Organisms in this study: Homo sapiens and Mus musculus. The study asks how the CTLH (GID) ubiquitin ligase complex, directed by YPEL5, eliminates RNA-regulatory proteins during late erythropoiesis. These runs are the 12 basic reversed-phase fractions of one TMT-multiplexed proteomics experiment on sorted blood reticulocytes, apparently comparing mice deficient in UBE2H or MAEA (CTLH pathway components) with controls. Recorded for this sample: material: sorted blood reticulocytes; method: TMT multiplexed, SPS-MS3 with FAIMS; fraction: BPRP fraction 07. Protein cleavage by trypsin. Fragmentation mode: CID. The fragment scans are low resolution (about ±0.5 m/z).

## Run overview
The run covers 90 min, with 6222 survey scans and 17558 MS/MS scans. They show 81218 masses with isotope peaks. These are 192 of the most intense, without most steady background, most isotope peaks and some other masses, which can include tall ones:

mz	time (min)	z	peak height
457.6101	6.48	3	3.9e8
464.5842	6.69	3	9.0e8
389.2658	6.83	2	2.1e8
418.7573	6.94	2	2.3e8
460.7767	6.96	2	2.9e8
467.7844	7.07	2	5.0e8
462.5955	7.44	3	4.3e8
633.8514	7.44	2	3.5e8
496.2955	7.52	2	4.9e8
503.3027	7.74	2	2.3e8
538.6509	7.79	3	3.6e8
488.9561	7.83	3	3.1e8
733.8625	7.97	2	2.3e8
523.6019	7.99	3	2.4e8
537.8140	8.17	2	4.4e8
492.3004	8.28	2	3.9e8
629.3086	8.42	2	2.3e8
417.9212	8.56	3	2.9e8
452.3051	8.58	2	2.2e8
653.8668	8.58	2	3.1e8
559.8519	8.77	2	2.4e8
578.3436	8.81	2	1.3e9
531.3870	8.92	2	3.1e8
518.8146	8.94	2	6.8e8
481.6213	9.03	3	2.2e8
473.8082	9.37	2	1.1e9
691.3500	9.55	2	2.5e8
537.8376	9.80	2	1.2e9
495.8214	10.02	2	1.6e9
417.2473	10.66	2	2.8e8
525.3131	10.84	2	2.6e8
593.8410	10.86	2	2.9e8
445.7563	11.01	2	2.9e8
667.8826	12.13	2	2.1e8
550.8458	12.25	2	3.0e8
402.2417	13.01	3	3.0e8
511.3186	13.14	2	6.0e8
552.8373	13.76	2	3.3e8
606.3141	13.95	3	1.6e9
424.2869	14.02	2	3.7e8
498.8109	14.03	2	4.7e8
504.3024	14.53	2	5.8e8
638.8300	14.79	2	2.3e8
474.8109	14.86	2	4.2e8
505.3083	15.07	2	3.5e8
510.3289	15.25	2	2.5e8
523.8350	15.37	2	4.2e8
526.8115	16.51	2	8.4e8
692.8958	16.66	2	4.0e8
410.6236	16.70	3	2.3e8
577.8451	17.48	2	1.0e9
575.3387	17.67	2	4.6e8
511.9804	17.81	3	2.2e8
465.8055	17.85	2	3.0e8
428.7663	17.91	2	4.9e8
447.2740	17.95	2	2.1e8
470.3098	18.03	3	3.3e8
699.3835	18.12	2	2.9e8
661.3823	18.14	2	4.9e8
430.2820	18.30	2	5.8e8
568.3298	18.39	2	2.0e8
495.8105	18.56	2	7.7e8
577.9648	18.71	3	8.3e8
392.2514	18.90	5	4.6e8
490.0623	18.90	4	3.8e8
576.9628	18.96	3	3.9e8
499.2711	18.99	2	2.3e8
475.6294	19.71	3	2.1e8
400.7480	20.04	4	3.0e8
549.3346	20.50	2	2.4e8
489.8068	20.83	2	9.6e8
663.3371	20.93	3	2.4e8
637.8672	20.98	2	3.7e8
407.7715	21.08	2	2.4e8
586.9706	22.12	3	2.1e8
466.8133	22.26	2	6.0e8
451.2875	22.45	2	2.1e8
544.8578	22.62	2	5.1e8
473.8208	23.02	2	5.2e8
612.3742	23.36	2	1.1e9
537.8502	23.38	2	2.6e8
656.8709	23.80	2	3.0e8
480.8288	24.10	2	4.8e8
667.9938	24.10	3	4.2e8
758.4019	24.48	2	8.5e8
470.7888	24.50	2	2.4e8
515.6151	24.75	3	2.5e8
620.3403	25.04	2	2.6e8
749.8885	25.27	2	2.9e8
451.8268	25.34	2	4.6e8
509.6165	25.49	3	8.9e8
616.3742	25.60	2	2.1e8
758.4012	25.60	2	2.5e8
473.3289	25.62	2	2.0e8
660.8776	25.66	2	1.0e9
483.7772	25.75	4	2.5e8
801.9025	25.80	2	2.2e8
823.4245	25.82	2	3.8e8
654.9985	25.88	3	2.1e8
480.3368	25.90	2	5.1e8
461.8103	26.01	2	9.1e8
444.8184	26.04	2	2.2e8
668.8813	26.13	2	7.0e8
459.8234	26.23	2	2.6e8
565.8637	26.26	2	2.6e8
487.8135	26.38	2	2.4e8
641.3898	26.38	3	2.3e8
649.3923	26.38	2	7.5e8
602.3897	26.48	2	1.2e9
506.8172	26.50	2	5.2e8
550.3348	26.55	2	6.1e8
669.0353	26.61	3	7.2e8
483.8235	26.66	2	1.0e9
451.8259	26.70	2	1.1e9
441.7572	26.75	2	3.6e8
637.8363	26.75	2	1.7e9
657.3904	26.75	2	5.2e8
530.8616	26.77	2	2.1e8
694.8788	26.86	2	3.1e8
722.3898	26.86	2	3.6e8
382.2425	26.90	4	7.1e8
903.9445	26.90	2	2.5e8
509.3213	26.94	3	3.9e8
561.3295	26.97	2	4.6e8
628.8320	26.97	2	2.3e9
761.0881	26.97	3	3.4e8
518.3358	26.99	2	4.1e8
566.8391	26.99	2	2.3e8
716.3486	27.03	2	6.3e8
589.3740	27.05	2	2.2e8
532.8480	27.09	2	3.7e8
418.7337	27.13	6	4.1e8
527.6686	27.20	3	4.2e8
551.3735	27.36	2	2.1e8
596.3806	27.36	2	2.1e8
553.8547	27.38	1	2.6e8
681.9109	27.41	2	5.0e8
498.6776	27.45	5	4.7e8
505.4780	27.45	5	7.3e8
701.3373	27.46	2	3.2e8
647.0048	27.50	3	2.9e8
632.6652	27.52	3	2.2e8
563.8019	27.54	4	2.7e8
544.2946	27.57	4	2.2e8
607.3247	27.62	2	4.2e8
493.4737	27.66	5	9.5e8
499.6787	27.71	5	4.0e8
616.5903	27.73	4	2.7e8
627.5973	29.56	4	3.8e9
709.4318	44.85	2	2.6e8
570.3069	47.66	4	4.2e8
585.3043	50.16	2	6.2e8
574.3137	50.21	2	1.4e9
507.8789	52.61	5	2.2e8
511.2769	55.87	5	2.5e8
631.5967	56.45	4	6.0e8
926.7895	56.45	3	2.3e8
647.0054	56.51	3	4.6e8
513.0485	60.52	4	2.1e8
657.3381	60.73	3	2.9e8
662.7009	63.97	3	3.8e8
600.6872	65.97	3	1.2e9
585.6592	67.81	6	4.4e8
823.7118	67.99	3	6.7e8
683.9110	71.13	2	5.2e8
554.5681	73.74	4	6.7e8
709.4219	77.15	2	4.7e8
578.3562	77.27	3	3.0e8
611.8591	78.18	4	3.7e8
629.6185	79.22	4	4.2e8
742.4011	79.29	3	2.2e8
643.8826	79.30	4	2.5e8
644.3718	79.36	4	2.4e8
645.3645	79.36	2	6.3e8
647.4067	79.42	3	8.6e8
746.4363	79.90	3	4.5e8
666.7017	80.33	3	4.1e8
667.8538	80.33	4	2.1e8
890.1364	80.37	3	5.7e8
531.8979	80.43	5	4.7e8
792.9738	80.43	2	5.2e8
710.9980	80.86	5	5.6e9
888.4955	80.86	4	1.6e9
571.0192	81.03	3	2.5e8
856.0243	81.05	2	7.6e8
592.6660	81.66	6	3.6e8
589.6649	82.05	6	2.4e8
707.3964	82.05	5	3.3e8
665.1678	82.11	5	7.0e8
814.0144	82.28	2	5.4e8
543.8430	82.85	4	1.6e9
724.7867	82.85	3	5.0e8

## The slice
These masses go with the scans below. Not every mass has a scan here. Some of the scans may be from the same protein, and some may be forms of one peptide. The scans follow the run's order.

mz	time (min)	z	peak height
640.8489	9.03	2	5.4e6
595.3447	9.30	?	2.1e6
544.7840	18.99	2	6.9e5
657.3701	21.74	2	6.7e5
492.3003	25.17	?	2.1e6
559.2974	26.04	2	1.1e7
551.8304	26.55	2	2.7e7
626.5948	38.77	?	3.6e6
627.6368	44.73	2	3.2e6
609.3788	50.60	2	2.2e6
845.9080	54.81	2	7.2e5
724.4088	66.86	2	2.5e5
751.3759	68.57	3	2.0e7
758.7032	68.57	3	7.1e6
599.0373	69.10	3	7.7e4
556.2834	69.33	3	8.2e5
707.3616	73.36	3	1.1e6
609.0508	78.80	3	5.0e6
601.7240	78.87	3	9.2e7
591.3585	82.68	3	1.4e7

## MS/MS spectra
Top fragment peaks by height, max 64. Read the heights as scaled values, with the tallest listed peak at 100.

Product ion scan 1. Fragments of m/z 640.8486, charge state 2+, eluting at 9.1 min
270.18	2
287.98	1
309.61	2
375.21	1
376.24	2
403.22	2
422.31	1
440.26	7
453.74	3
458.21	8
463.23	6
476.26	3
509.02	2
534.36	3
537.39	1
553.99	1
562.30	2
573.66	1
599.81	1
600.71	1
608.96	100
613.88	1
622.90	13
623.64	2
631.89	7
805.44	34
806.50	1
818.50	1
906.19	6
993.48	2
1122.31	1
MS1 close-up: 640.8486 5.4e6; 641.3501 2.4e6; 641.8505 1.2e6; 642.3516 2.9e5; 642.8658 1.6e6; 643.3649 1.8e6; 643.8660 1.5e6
Shortlist:
1. SSLSTPSSASK[+229.1629] (99%)
Source protein: CD2-associated protein (Cd2ap, Q9JLQ0)
Assigned peaks:
- 376.24: y1
- 453.74: y7²⁺
- 458.21: b5-H2O
- 463.23: y2
- 476.26: b5
- 534.36: y3
- 631.89: parent-H2O²⁺
- 805.44: y6
- 806.50: y6+i
- 993.48: y8

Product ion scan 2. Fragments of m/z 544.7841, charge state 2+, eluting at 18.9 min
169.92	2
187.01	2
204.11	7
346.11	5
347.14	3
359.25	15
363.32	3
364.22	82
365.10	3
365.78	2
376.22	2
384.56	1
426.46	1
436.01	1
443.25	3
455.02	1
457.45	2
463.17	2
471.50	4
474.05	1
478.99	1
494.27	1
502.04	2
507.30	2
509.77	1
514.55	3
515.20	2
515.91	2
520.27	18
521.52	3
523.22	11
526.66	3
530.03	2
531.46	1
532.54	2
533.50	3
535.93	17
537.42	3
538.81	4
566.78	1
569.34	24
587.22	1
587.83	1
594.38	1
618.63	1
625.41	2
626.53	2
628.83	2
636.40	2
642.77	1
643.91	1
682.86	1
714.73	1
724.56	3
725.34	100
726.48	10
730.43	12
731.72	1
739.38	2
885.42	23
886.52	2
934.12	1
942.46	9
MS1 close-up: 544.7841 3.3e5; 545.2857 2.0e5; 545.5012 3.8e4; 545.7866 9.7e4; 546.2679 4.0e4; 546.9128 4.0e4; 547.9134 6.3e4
Shortlist:
1. [+229.1629]-EPIGVC[+57.0215]GQ (99%)
Source protein: Aldehyde dehydrogenase 1A1 (Aldh1a1, P24549) (or a close relative)
Assigned peaks:
- 204.11: y2
- 346.11: y3-H2O
- 359.25: b1
- 364.22: y3
- 365.10: y3+i
- 520.27: y5
- 535.93: parent-H2O²⁺
- 569.34: b3
- 725.34: b5
- 726.48: b5+i
- 730.43: y7
- 885.42: b6
- 886.52: b6+i
- 942.46: b7

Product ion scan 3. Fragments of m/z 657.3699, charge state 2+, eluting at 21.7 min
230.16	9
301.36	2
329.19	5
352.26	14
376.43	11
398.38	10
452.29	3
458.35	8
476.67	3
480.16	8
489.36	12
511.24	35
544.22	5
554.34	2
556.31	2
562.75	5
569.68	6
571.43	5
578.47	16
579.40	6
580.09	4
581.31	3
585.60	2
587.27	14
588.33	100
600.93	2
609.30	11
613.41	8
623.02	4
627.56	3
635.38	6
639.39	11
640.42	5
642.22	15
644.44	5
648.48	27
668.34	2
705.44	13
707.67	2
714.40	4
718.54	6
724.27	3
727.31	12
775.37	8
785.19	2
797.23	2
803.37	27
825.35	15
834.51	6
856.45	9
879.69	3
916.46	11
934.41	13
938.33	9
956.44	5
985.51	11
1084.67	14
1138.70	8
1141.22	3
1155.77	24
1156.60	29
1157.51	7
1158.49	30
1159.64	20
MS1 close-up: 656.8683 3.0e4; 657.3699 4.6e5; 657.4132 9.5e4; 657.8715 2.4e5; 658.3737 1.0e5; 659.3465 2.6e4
Shortlist:
1. [+229.1629]-VEESELK[+229.1629] with a sodium ion in place of a proton (+21.982 Da) (unlocalised) (90%)
Source protein: Ferroportin (Slc40a1, Q9JHI9)
Assigned peaks:
- 301.36: a1
- 329.19: b1
- 376.43: y1
- 458.35: b2
- 489.36: y2
- 587.27: b3
- 640.42: y3
- 648.48: parent-H2O²⁺
- 727.31: y4
- 825.35: b5
- 856.45: y5
- 938.33: b6
- 985.51: y6

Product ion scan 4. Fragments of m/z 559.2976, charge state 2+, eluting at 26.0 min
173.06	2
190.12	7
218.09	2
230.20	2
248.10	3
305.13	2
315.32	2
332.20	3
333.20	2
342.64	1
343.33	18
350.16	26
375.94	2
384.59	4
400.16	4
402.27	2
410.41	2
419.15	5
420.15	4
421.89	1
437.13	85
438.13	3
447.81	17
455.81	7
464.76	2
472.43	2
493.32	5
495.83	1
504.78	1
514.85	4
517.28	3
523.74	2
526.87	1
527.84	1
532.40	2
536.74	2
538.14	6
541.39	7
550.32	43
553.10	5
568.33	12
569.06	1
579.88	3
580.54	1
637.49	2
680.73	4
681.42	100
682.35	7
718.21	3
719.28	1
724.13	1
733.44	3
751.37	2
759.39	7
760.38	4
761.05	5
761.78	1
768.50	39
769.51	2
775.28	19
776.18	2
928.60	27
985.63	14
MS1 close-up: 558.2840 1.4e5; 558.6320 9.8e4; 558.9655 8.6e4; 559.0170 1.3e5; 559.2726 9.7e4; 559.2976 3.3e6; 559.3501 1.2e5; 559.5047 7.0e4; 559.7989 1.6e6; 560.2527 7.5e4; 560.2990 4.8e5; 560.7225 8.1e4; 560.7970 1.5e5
Shortlist:
1. [+229.1629]-IGPALSC[+57.0215]GN (80%)
2. [+229.1629]-LGPALSC[+57.0215]GN (20%)
Mass alone cannot separate the I and L versions.
Source protein: Aldehyde dehydrogenase 1A1 (Aldh1a1, P24549) (or a close relative)
Assigned peaks (first sequence):
- 173.06: y2-NH3
- 190.12: y2
- 332.20: y3-H2O
- 343.33: b1
- 350.16: y3
- 400.16: b2
- 419.15: y4-H2O
- 437.13: y4
- 438.13: y4+i
- 568.33: b4
- 681.42: b5
- 682.35: b5+i
- 718.21: y7
- 719.28: y7+i
- 768.50: b6
- 769.51: b6+i
- 775.28: y8
- 776.18: y8+i
- 928.60: b7
- 985.63: b8

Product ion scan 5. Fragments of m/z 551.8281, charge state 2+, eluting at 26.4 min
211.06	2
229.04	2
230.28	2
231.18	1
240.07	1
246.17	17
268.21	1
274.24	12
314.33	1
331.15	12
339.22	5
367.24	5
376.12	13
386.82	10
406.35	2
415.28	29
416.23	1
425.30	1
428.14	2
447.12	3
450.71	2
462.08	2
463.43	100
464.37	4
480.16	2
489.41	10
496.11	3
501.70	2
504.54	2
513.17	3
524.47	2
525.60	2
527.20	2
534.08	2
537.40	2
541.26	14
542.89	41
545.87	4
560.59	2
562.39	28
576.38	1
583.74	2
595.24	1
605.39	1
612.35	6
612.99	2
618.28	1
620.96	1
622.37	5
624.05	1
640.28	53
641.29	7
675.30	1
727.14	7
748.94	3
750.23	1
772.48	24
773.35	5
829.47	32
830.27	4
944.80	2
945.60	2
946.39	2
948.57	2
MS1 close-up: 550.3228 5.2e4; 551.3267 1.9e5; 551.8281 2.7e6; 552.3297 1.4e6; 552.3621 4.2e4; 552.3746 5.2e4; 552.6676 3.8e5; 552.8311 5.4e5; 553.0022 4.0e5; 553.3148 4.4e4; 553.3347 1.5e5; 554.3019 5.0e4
Shortlist:
1. C[+57.0215]LGPLVSK[+229.1629] (99%)
Source protein: Cullin-associated NEDD8-dissociated protein 1 (Cand1, Q6ZQ38)
Assigned peaks:
- 246.17: a2
- 274.24: b2
- 331.15: b3
- 376.12: y1
- 386.82: y5²⁺
- 406.35: y6-H2O²⁺
- 415.28: y6²⁺
- 463.43: y2
- 464.37: y2+i
- 513.17: a5
- 541.26: b5
- 542.89: parent-H2O²⁺
- 562.39: y3
- 612.35: a6
- 622.37: b6-H2O
- 640.28: b6
- 641.29: b6+i
- 772.48: y5
- 773.35: y5+i
- 829.47: y6
- 830.27: y6+i

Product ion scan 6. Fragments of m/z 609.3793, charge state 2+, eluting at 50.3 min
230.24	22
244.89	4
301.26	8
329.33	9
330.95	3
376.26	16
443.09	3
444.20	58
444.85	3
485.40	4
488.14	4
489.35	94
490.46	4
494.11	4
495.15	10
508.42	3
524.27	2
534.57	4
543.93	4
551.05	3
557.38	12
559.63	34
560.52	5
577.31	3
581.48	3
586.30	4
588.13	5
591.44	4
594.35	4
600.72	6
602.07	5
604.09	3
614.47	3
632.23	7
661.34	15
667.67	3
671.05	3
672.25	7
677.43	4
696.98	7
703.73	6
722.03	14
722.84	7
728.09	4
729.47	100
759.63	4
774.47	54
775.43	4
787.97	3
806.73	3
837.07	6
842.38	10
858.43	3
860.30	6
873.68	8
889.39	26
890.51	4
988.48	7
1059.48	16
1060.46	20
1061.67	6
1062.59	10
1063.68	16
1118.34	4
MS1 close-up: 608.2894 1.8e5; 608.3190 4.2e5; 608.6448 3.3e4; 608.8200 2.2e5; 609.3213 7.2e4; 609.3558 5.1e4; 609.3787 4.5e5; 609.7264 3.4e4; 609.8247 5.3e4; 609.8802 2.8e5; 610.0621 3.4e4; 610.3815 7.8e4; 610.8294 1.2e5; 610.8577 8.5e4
Shortlist:
1. [+229.1629]-VDLGDLK[+229.1629] (98%)
Source protein: F-box only protein 30 (Fbxo30, Q8BJL1) (or a close relative)
Assigned peaks:
- 301.26: a1
- 329.33: b1
- 376.26: y1
- 444.20: b2
- 489.35: y2
- 490.46: y2+i
- 557.38: b3
- 614.47: b4
- 661.34: y4
- 729.47: b5
- 774.47: y5
- 775.43: y5+i
- 842.38: b6
- 889.39: y6
- 890.51: y6+i

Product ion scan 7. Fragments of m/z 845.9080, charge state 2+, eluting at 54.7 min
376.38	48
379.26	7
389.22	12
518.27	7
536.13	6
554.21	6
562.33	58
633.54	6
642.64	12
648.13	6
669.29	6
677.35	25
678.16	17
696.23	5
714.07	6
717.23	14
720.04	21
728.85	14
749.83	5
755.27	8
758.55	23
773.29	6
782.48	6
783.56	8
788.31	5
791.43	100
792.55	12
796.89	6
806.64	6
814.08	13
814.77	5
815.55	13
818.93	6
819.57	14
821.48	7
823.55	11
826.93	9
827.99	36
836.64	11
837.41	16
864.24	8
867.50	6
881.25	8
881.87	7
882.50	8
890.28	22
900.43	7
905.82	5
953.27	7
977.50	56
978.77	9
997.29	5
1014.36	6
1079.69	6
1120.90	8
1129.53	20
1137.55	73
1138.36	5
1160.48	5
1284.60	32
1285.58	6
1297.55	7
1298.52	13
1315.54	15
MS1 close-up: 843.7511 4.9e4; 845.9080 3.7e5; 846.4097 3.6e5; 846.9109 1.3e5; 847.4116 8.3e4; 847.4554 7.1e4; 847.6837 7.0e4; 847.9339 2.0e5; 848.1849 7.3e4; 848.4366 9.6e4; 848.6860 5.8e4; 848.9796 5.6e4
Shortlist:
1. FSTAFC[+57.0215]SVNDWK[+229.1629] (99%)
Source protein: F-box only protein 30 (Fbxo30, Q8BJL1)
Assigned peaks:
- 376.38: y1
- 379.26: a4
- 389.22: b4-H2O
- 554.21: b5
- 562.33: y2
- 677.35: y3
- 696.23: b6-H2O
- 720.04: y10-H2O²⁺
- 728.85: y10²⁺
- 791.43: y4
- 792.55: y4+i
- 900.43: b8
- 977.50: y6
- 1014.36: b9
- 1129.53: b10
- 1137.55: y7
- 1138.36: y7+i
- 1284.60: y8
- 1285.58: y8+i
- 1297.55: b11-H2O
- 1298.52: b11-NH3
- 1315.54: b11

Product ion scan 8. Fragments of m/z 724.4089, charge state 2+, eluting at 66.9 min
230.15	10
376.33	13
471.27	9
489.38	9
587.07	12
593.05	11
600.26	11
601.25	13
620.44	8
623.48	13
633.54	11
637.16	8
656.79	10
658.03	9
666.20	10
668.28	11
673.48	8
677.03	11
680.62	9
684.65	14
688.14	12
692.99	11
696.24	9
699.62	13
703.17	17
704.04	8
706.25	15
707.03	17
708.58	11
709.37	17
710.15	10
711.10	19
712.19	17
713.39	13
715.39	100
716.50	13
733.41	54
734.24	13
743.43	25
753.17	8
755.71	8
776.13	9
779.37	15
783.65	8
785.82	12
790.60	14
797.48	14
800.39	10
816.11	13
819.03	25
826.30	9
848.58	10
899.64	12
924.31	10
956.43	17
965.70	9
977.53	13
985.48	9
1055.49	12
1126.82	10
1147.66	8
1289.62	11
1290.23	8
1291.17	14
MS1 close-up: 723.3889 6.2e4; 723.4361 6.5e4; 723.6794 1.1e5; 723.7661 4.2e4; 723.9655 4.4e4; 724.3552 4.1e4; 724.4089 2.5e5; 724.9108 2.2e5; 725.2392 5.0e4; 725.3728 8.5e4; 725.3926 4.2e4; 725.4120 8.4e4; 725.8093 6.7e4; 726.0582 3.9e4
Shortlist:
1. [+229.1629]-AGLEDLQVAFR (99%)
Source protein: Calmodulin-like protein 5 (CALML5, Q9NZT1, Homo sapiens), a common contaminant
Assigned peaks:
- 471.27: b3
- 489.38: y8²⁺
- 600.26: b4
- 620.44: y5
- 733.41: y6
- 734.24: y6+i
- 848.58: y7
- 956.43: b7
- 977.53: y8
- 1055.49: b8
- 1126.82: b9
- 1147.66: y10

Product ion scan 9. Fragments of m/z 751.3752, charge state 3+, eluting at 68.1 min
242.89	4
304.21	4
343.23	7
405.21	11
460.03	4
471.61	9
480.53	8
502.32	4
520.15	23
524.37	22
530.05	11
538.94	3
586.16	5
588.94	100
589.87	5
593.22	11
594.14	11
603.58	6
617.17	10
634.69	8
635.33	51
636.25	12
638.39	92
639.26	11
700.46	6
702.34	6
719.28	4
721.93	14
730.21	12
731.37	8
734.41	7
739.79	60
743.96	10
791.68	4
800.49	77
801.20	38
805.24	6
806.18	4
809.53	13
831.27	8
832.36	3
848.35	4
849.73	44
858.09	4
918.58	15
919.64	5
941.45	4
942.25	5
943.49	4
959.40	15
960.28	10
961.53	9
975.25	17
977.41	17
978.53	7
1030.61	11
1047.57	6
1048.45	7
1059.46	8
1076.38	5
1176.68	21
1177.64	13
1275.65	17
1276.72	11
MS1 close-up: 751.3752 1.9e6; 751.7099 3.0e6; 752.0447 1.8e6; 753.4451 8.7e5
Shortlist:
1. [+229.1629]-ISYPDLEEVQTLDDTER (99%)
Source protein: Deoxyuridine 5'-triphosphate nucleotidohydrolase (Dut, Q9CQ43)
Assigned peaks:
- 304.21: y2
- 343.23: b1
- 405.21: y3
- 502.32: y4-H2O
- 520.15: y4
- 524.37: b7²⁺
- 538.94: y9²⁺
- 588.94: b8²⁺
- 593.22: b3
- 603.58: y10²⁺
- 635.33: y5
- 636.25: y5+i
- 638.39: b9²⁺
- 702.34: b10²⁺
- 743.96: b11-H2O²⁺
- 800.49: b12-H2O²⁺
- 809.53: b12²⁺
- 849.73: y7
- 858.09: b13-H2O²⁺
- 918.58: b6
- 919.64: b6+i
- 975.25: b15²⁺
- 977.41: y8
- 978.53: y8+i
- 1030.61: b16-H2O²⁺ or b7-NH3
- 1047.57: b7
- 1059.46: y9-NH3
- 1076.38: y9
- 1176.68: b8
- 1177.64: b8+i
- 1275.65: b9
- 1276.72: b9+i

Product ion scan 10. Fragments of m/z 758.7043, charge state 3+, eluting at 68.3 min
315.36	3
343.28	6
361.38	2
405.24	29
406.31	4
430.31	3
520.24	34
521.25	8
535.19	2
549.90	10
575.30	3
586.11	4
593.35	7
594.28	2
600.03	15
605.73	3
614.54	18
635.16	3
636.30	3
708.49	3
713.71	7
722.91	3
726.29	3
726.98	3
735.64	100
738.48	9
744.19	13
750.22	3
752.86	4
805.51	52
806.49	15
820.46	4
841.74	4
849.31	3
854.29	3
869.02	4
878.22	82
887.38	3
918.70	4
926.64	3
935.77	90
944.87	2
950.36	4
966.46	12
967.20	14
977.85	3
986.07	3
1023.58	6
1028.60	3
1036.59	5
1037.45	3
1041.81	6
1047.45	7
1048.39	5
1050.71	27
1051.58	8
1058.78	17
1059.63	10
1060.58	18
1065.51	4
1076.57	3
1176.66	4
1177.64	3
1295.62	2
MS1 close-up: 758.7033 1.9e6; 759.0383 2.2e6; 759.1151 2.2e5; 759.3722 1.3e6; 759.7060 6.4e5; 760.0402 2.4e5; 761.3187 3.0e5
Relative to scan 9, this peptide measures about 21.99 Da heavier. Recurring here: scan 9's b1, b3, y3, y4, y7 and y9. Moved by the same mass, divided by the ion's charge: that scan's b8²⁺ to 600.03, b12²⁺ to 820.46, b15²⁺ to 986.07, y10²⁺ to 614.54.
Shortlist:
1. [+229.1629]-ISYPDLEEVQTLDDTER plus a sodium ion in place of a proton (+21.982 Da), site not determined (90%)
Source protein: Deoxyuridine 5'-triphosphate nucleotidohydrolase (Dut, Q9CQ43)
Assigned peaks:
- 315.36: a1
- 343.28: b1
- 405.24: y3
- 406.31: y3+i
- 430.31: b2
- 520.24: y4
- 521.25: y4+i
- 593.35: b3
- 594.28: b3+i
- 600.03: b8²⁺
- 614.54: y10²⁺
- 735.64: y12²⁺
- 805.51: b5
- 806.49: b5+i
- 820.46: b12²⁺
- 849.31: y7
- 878.22: b13²⁺
- 935.77: b14²⁺
- 966.46: y16²⁺
- 986.07: b15²⁺
- 1050.71: b16²⁺
- 1076.57: y9

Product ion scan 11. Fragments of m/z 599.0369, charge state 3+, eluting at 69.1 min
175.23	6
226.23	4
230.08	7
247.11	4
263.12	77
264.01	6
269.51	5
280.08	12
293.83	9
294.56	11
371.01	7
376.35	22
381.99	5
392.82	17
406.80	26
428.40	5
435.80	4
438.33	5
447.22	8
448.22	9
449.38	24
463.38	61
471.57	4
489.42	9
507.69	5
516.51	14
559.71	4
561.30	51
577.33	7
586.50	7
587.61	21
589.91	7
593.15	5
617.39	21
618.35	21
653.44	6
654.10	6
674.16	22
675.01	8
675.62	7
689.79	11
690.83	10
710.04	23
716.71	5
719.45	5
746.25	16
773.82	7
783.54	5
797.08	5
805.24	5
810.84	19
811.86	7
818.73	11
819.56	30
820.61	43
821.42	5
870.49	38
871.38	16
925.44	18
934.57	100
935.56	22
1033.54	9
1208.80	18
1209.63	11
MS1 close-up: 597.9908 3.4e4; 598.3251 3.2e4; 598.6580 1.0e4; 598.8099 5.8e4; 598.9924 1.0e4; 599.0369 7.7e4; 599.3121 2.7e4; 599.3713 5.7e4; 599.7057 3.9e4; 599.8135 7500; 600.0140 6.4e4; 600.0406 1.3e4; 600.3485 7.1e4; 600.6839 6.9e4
Shortlist:
1. [+229.1629]-K[+229.1629]PGALPVAWLER (99%)
Source protein: GPI-anchor transamidase component GPAA1 (Gpaa1, Q9WTK3)
Assigned peaks:
- 175.23: y1
- 294.56: b1²⁺
- 406.80: b4²⁺
- 435.80: y7²⁺
- 463.38: b5²⁺
- 561.30: b7²⁺
- 587.61: b1
- 593.15: parent-H2O³⁺
- 674.16: y5
- 675.01: y5+i
- 689.79: b9²⁺
- 810.84: b11²⁺
- 870.49: y7
- 871.38: y7+i
- 925.44: b5
- 1208.80: y11
- 1209.63: y11+i

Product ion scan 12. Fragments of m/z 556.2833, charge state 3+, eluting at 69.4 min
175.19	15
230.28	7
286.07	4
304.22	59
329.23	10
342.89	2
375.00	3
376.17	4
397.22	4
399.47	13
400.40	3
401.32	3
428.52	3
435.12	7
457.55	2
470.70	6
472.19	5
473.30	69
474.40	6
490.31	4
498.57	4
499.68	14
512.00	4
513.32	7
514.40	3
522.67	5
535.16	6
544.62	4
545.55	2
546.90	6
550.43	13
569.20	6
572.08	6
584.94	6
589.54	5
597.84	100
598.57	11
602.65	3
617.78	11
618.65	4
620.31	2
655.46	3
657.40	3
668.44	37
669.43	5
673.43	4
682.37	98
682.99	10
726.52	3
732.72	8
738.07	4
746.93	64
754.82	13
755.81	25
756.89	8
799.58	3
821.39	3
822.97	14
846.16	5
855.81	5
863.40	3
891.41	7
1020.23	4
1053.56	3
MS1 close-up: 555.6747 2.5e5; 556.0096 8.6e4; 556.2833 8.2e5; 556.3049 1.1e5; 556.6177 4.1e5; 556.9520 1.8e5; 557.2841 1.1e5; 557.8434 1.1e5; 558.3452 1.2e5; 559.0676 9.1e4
Shortlist:
1. [+229.1629]-QDVLNWLNEER and a sodium ion in place of a proton (+21.982 Da), position not fixed by the fragments (90%)
Source protein: Serine/threonine-protein phosphatase 6 regulatory subunit 3 (Ppp6r3, Q922D4)
Assigned peaks:
- 175.19: y1
- 304.22: y2
- 473.30: b2
- 474.40: b2+i
- 569.20: y4
- 597.84: y9²⁺
- 655.46: y10²⁺
- 668.44: b4-NH3
- 669.43: b4-NH3+i
- 673.43: b9-H2O²⁺
- 682.37: y5 or b9²⁺
- 746.93: b10²⁺
- 799.58: b5

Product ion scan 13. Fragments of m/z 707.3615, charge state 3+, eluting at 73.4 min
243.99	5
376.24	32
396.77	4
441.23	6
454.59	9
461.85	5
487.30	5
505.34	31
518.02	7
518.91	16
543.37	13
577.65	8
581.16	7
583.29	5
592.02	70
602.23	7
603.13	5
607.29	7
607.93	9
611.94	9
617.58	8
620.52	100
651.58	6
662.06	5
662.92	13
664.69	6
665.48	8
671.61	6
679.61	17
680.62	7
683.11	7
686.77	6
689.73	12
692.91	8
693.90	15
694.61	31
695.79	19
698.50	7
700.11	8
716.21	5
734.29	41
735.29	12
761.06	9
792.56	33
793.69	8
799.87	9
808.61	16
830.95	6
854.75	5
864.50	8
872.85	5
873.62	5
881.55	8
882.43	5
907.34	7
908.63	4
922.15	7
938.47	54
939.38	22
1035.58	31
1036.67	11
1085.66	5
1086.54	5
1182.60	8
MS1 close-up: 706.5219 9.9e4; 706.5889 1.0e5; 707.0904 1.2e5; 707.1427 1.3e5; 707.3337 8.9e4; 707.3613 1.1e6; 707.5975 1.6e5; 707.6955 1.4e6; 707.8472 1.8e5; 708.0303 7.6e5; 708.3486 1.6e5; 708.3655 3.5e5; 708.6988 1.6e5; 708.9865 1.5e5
Shortlist:
1. [+229.1629]-TSNFIDQFGFNDEK[+229.1629] (99%)
Source protein: Serine/threonine-protein phosphatase 6 regulatory subunit 3 (Ppp6r3, Q922D4)
Assigned peaks:
- 376.24: y1
- 441.23: y5²⁺
- 487.30: y2-H2O
- 505.34: y2
- 543.37: y7²⁺
- 592.02: b8²⁺
- 607.29: y8²⁺
- 620.52: y3 or b9²⁺
- 679.61: b4
- 680.62: b4+i
- 693.90: b10²⁺
- 734.29: y4
- 735.29: y4+i
- 792.56: b5
- 793.69: b5+i
- 799.87: b12-H2O²⁺ or b12-NH3²⁺
- 808.61: b12²⁺
- 881.55: y5
- 882.43: y5+i
- 907.34: b6
- 938.47: y6
- 939.38: y6+i
- 1035.58: b7
- 1036.67: b7+i
- 1085.66: y7
- 1182.60: b8

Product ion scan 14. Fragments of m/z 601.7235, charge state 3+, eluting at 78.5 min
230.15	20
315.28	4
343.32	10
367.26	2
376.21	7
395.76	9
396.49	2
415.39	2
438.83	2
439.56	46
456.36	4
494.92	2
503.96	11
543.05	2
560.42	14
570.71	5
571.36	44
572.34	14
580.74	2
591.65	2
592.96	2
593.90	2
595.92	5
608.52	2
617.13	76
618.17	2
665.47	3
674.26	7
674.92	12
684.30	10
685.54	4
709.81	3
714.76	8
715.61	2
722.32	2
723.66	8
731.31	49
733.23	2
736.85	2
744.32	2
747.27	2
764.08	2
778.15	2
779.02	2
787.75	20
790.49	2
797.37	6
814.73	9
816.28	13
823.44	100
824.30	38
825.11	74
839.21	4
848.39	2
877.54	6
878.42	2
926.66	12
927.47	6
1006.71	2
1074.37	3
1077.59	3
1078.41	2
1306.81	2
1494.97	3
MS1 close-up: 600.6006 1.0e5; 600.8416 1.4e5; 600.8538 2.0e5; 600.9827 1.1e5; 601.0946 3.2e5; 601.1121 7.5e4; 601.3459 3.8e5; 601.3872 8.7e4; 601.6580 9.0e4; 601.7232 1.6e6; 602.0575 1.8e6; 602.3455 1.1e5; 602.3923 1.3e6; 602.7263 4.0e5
Shortlist:
1. [+229.1629]-ILDLIESGK[+229.1629]K[+229.1629] (99%)
Source protein: Aldehyde dehydrogenase 1A1 (Aldh1a1, P24549)
Assigned peaks:
- 315.28: a1
- 343.32: b1
- 376.21: y1
- 395.76: y3²⁺
- 439.56: y4²⁺
- 456.36: b2
- 503.96: y5²⁺
- 560.42: y6²⁺
- 571.36: b3
- 572.34: b3+i
- 595.92: parent-H2O³⁺
- 617.13: y7²⁺
- 665.47: y8-H2O²⁺
- 674.26: y8²⁺
- 684.30: b4
- 714.76: b9²⁺
- 731.31: y9²⁺
- 790.49: y3
- 797.37: b5
- 877.54: y4
- 878.42: y4+i
- 926.66: b6
- 927.47: b6+i
- 1006.71: y5

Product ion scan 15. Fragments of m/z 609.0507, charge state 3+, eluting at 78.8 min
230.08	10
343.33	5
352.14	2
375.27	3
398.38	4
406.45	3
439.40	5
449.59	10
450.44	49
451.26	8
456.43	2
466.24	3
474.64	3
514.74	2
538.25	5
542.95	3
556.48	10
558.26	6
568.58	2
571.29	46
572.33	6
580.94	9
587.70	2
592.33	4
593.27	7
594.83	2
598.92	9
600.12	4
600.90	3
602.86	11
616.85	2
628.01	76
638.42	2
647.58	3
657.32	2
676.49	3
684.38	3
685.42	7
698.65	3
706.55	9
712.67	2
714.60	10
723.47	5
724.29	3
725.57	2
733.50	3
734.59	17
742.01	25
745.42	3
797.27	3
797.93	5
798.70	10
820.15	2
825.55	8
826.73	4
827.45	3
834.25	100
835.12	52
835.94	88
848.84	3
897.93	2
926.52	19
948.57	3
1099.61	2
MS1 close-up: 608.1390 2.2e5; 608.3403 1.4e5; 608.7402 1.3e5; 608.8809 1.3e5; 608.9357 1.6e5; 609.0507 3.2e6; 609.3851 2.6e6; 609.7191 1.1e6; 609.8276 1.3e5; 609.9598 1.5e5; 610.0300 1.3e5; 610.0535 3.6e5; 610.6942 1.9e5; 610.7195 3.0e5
Against scan 14, this peptide measures about 21.98 Da heavier. The peaks in common include scan 14's b1, b2 and b4. Shifted by that mass, divided by the ion's charge: scan 14's b6 to 948.57, b9²⁺ to 725.57, y7²⁺ to 628.01, y8²⁺ to 685.42, y9²⁺ to 742.01.
Shortlist:
1. [+229.1629]-ILDLIESGK[+229.1629]K[+229.1629] + a sodium ion in place of a proton (+21.982 Da) (site open) (90%)
Source protein: Aldehyde dehydrogenase 1A1 (Aldh1a1, P24549)
Assigned peaks:
- 343.33: b1
- 456.43: b2
- 571.29: b3 or y6²⁺
- 628.01: y7²⁺
- 684.38: b4
- 685.42: y8²⁺
- 725.57: b9²⁺
- 733.50: y2
- 742.01: y9²⁺
- 948.57: b6

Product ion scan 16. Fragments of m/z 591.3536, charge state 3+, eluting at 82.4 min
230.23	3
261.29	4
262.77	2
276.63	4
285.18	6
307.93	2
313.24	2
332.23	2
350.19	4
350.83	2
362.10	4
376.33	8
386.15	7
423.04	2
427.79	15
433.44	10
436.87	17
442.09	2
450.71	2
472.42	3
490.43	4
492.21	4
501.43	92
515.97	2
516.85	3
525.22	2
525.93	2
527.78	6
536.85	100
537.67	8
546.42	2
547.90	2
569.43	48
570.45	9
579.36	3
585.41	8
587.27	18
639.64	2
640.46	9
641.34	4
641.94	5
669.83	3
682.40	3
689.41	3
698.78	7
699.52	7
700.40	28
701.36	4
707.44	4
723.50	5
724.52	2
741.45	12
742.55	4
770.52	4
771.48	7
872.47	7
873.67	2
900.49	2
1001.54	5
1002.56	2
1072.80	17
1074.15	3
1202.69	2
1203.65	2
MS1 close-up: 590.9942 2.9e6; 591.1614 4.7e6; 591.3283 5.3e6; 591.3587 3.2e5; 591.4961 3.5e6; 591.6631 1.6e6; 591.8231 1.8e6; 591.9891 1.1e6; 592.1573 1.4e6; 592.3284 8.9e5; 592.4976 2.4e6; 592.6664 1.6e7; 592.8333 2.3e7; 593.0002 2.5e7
Shortlist:
1. [+229.1629]-LLLATMEALN[-17.0265]GGK[+229.1629] (75%)
Source protein: Aldehyde dehydrogenase 1A1 (Aldh1a1, P24549), if the peptide is right
Assigned peaks:
- 350.83: y5²⁺
- 376.33: y1
- 386.15: y6²⁺
- 427.79: b6-H2O²⁺
- 433.44: y2
- 436.87: b6²⁺
- 450.71: y7²⁺
- 490.43: y3
- 501.43: b7²⁺
- 536.85: b8²⁺
- 569.43: b3
- 570.45: b3+i
- 587.27: y4
- 640.46: b4
- 641.34: b4+i
- 641.94: b10²⁺
- 682.40: y5-H2O
- 700.40: y5
- 701.36: y5+i
- 723.50: b5-H2O
- 724.52: b5-H2O+i
- 741.45: b5
- 742.55: b5+i
- 771.48: y6
- 872.47: b6
- 873.67: b6+i
- 900.49: y7
- 1001.54: b7
- 1002.56: b7+i
- 1072.80: b8

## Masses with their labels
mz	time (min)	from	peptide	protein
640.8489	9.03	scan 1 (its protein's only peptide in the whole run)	SSLSTPSSASK[+229.1629]	Cd2ap (rests on one peptide)
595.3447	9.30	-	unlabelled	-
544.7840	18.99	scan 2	[+229.1629]-EPIGVC[+57.0215]GQ	Aldh1a1 (or a close relative)
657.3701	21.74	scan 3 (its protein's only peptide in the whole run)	[+229.1629]-VEESELK[+229.1629] and a sodium ion in place of a proton (+21.982 Da), position not fixed by the fragments	Slc40a1 (rests on one peptide)
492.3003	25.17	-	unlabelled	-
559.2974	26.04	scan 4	[+229.1629]-IGPALSC[+57.0215]GN (I or L uncertain)	Aldh1a1 (or a close relative)
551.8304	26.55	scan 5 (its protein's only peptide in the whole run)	C[+57.0215]LGPLVSK[+229.1629]	Cand1 (rests on one peptide)
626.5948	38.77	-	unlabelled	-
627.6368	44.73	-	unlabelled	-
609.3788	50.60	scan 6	[+229.1629]-VDLGDLK[+229.1629]	Fbxo30 (or a close relative)
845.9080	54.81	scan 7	FSTAFC[+57.0215]SVNDWK[+229.1629]	Fbxo30
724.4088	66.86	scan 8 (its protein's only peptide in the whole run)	[+229.1629]-AGLEDLQVAFR	CALML5 of Homo sapiens, a contaminant (rests on one peptide)
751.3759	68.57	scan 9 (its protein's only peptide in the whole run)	[+229.1629]-ISYPDLEEVQTLDDTER	Dut (rests on one peptide)
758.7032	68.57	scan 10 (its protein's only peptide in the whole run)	[+229.1629]-ISYPDLEEVQTLDDTER, carrying a sodium ion in place of a proton (+21.982 Da) at an undetermined site	Dut (rests on one peptide)
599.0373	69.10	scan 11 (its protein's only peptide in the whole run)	[+229.1629]-K[+229.1629]PGALPVAWLER	Gpaa1 (rests on one peptide)
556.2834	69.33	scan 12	[+229.1629]-QDVLNWLNEER with a sodium ion in place of a proton (+21.982 Da); the site is not settled	Ppp6r3
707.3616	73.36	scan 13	[+229.1629]-TSNFIDQFGFNDEK[+229.1629]	Ppp6r3
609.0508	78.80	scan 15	[+229.1629]-ILDLIESGK[+229.1629]K[+229.1629] with a sodium ion in place of a proton (+21.982 Da); the site is not settled	Aldh1a1
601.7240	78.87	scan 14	[+229.1629]-ILDLIESGK[+229.1629]K[+229.1629]	Aldh1a1
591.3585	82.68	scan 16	[+229.1629]-LLLATMEALN[-17.0265]GGK[+229.1629] (uncertain)	Aldh1a1, if the peptide is right

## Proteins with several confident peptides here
- Scans 2, 4, 14 and 15: 3 peptides of Aldehyde dehydrogenase 1A1 (Aldh1a1, P24549). These scans cover residues 158-165, 180-188 and 354-363 of its 501 residues. 2 of the peptides could also come from a close relative. Scan 16 may belong here too.
- Scans 6 and 7: 2 peptides of F-box only protein 30 (Fbxo30, Q8BJL1). These scans cover residues 372-378 and 683-694 of its 746 residues. 1 of the peptides could also come from a close relative.
- Scans 12 and 13: 2 peptides of Serine/threonine-protein phosphatase 6 regulatory subunit 3 (Ppp6r3, Q922D4). These scans cover residues 180-190 and 526-539 of its 844 residues.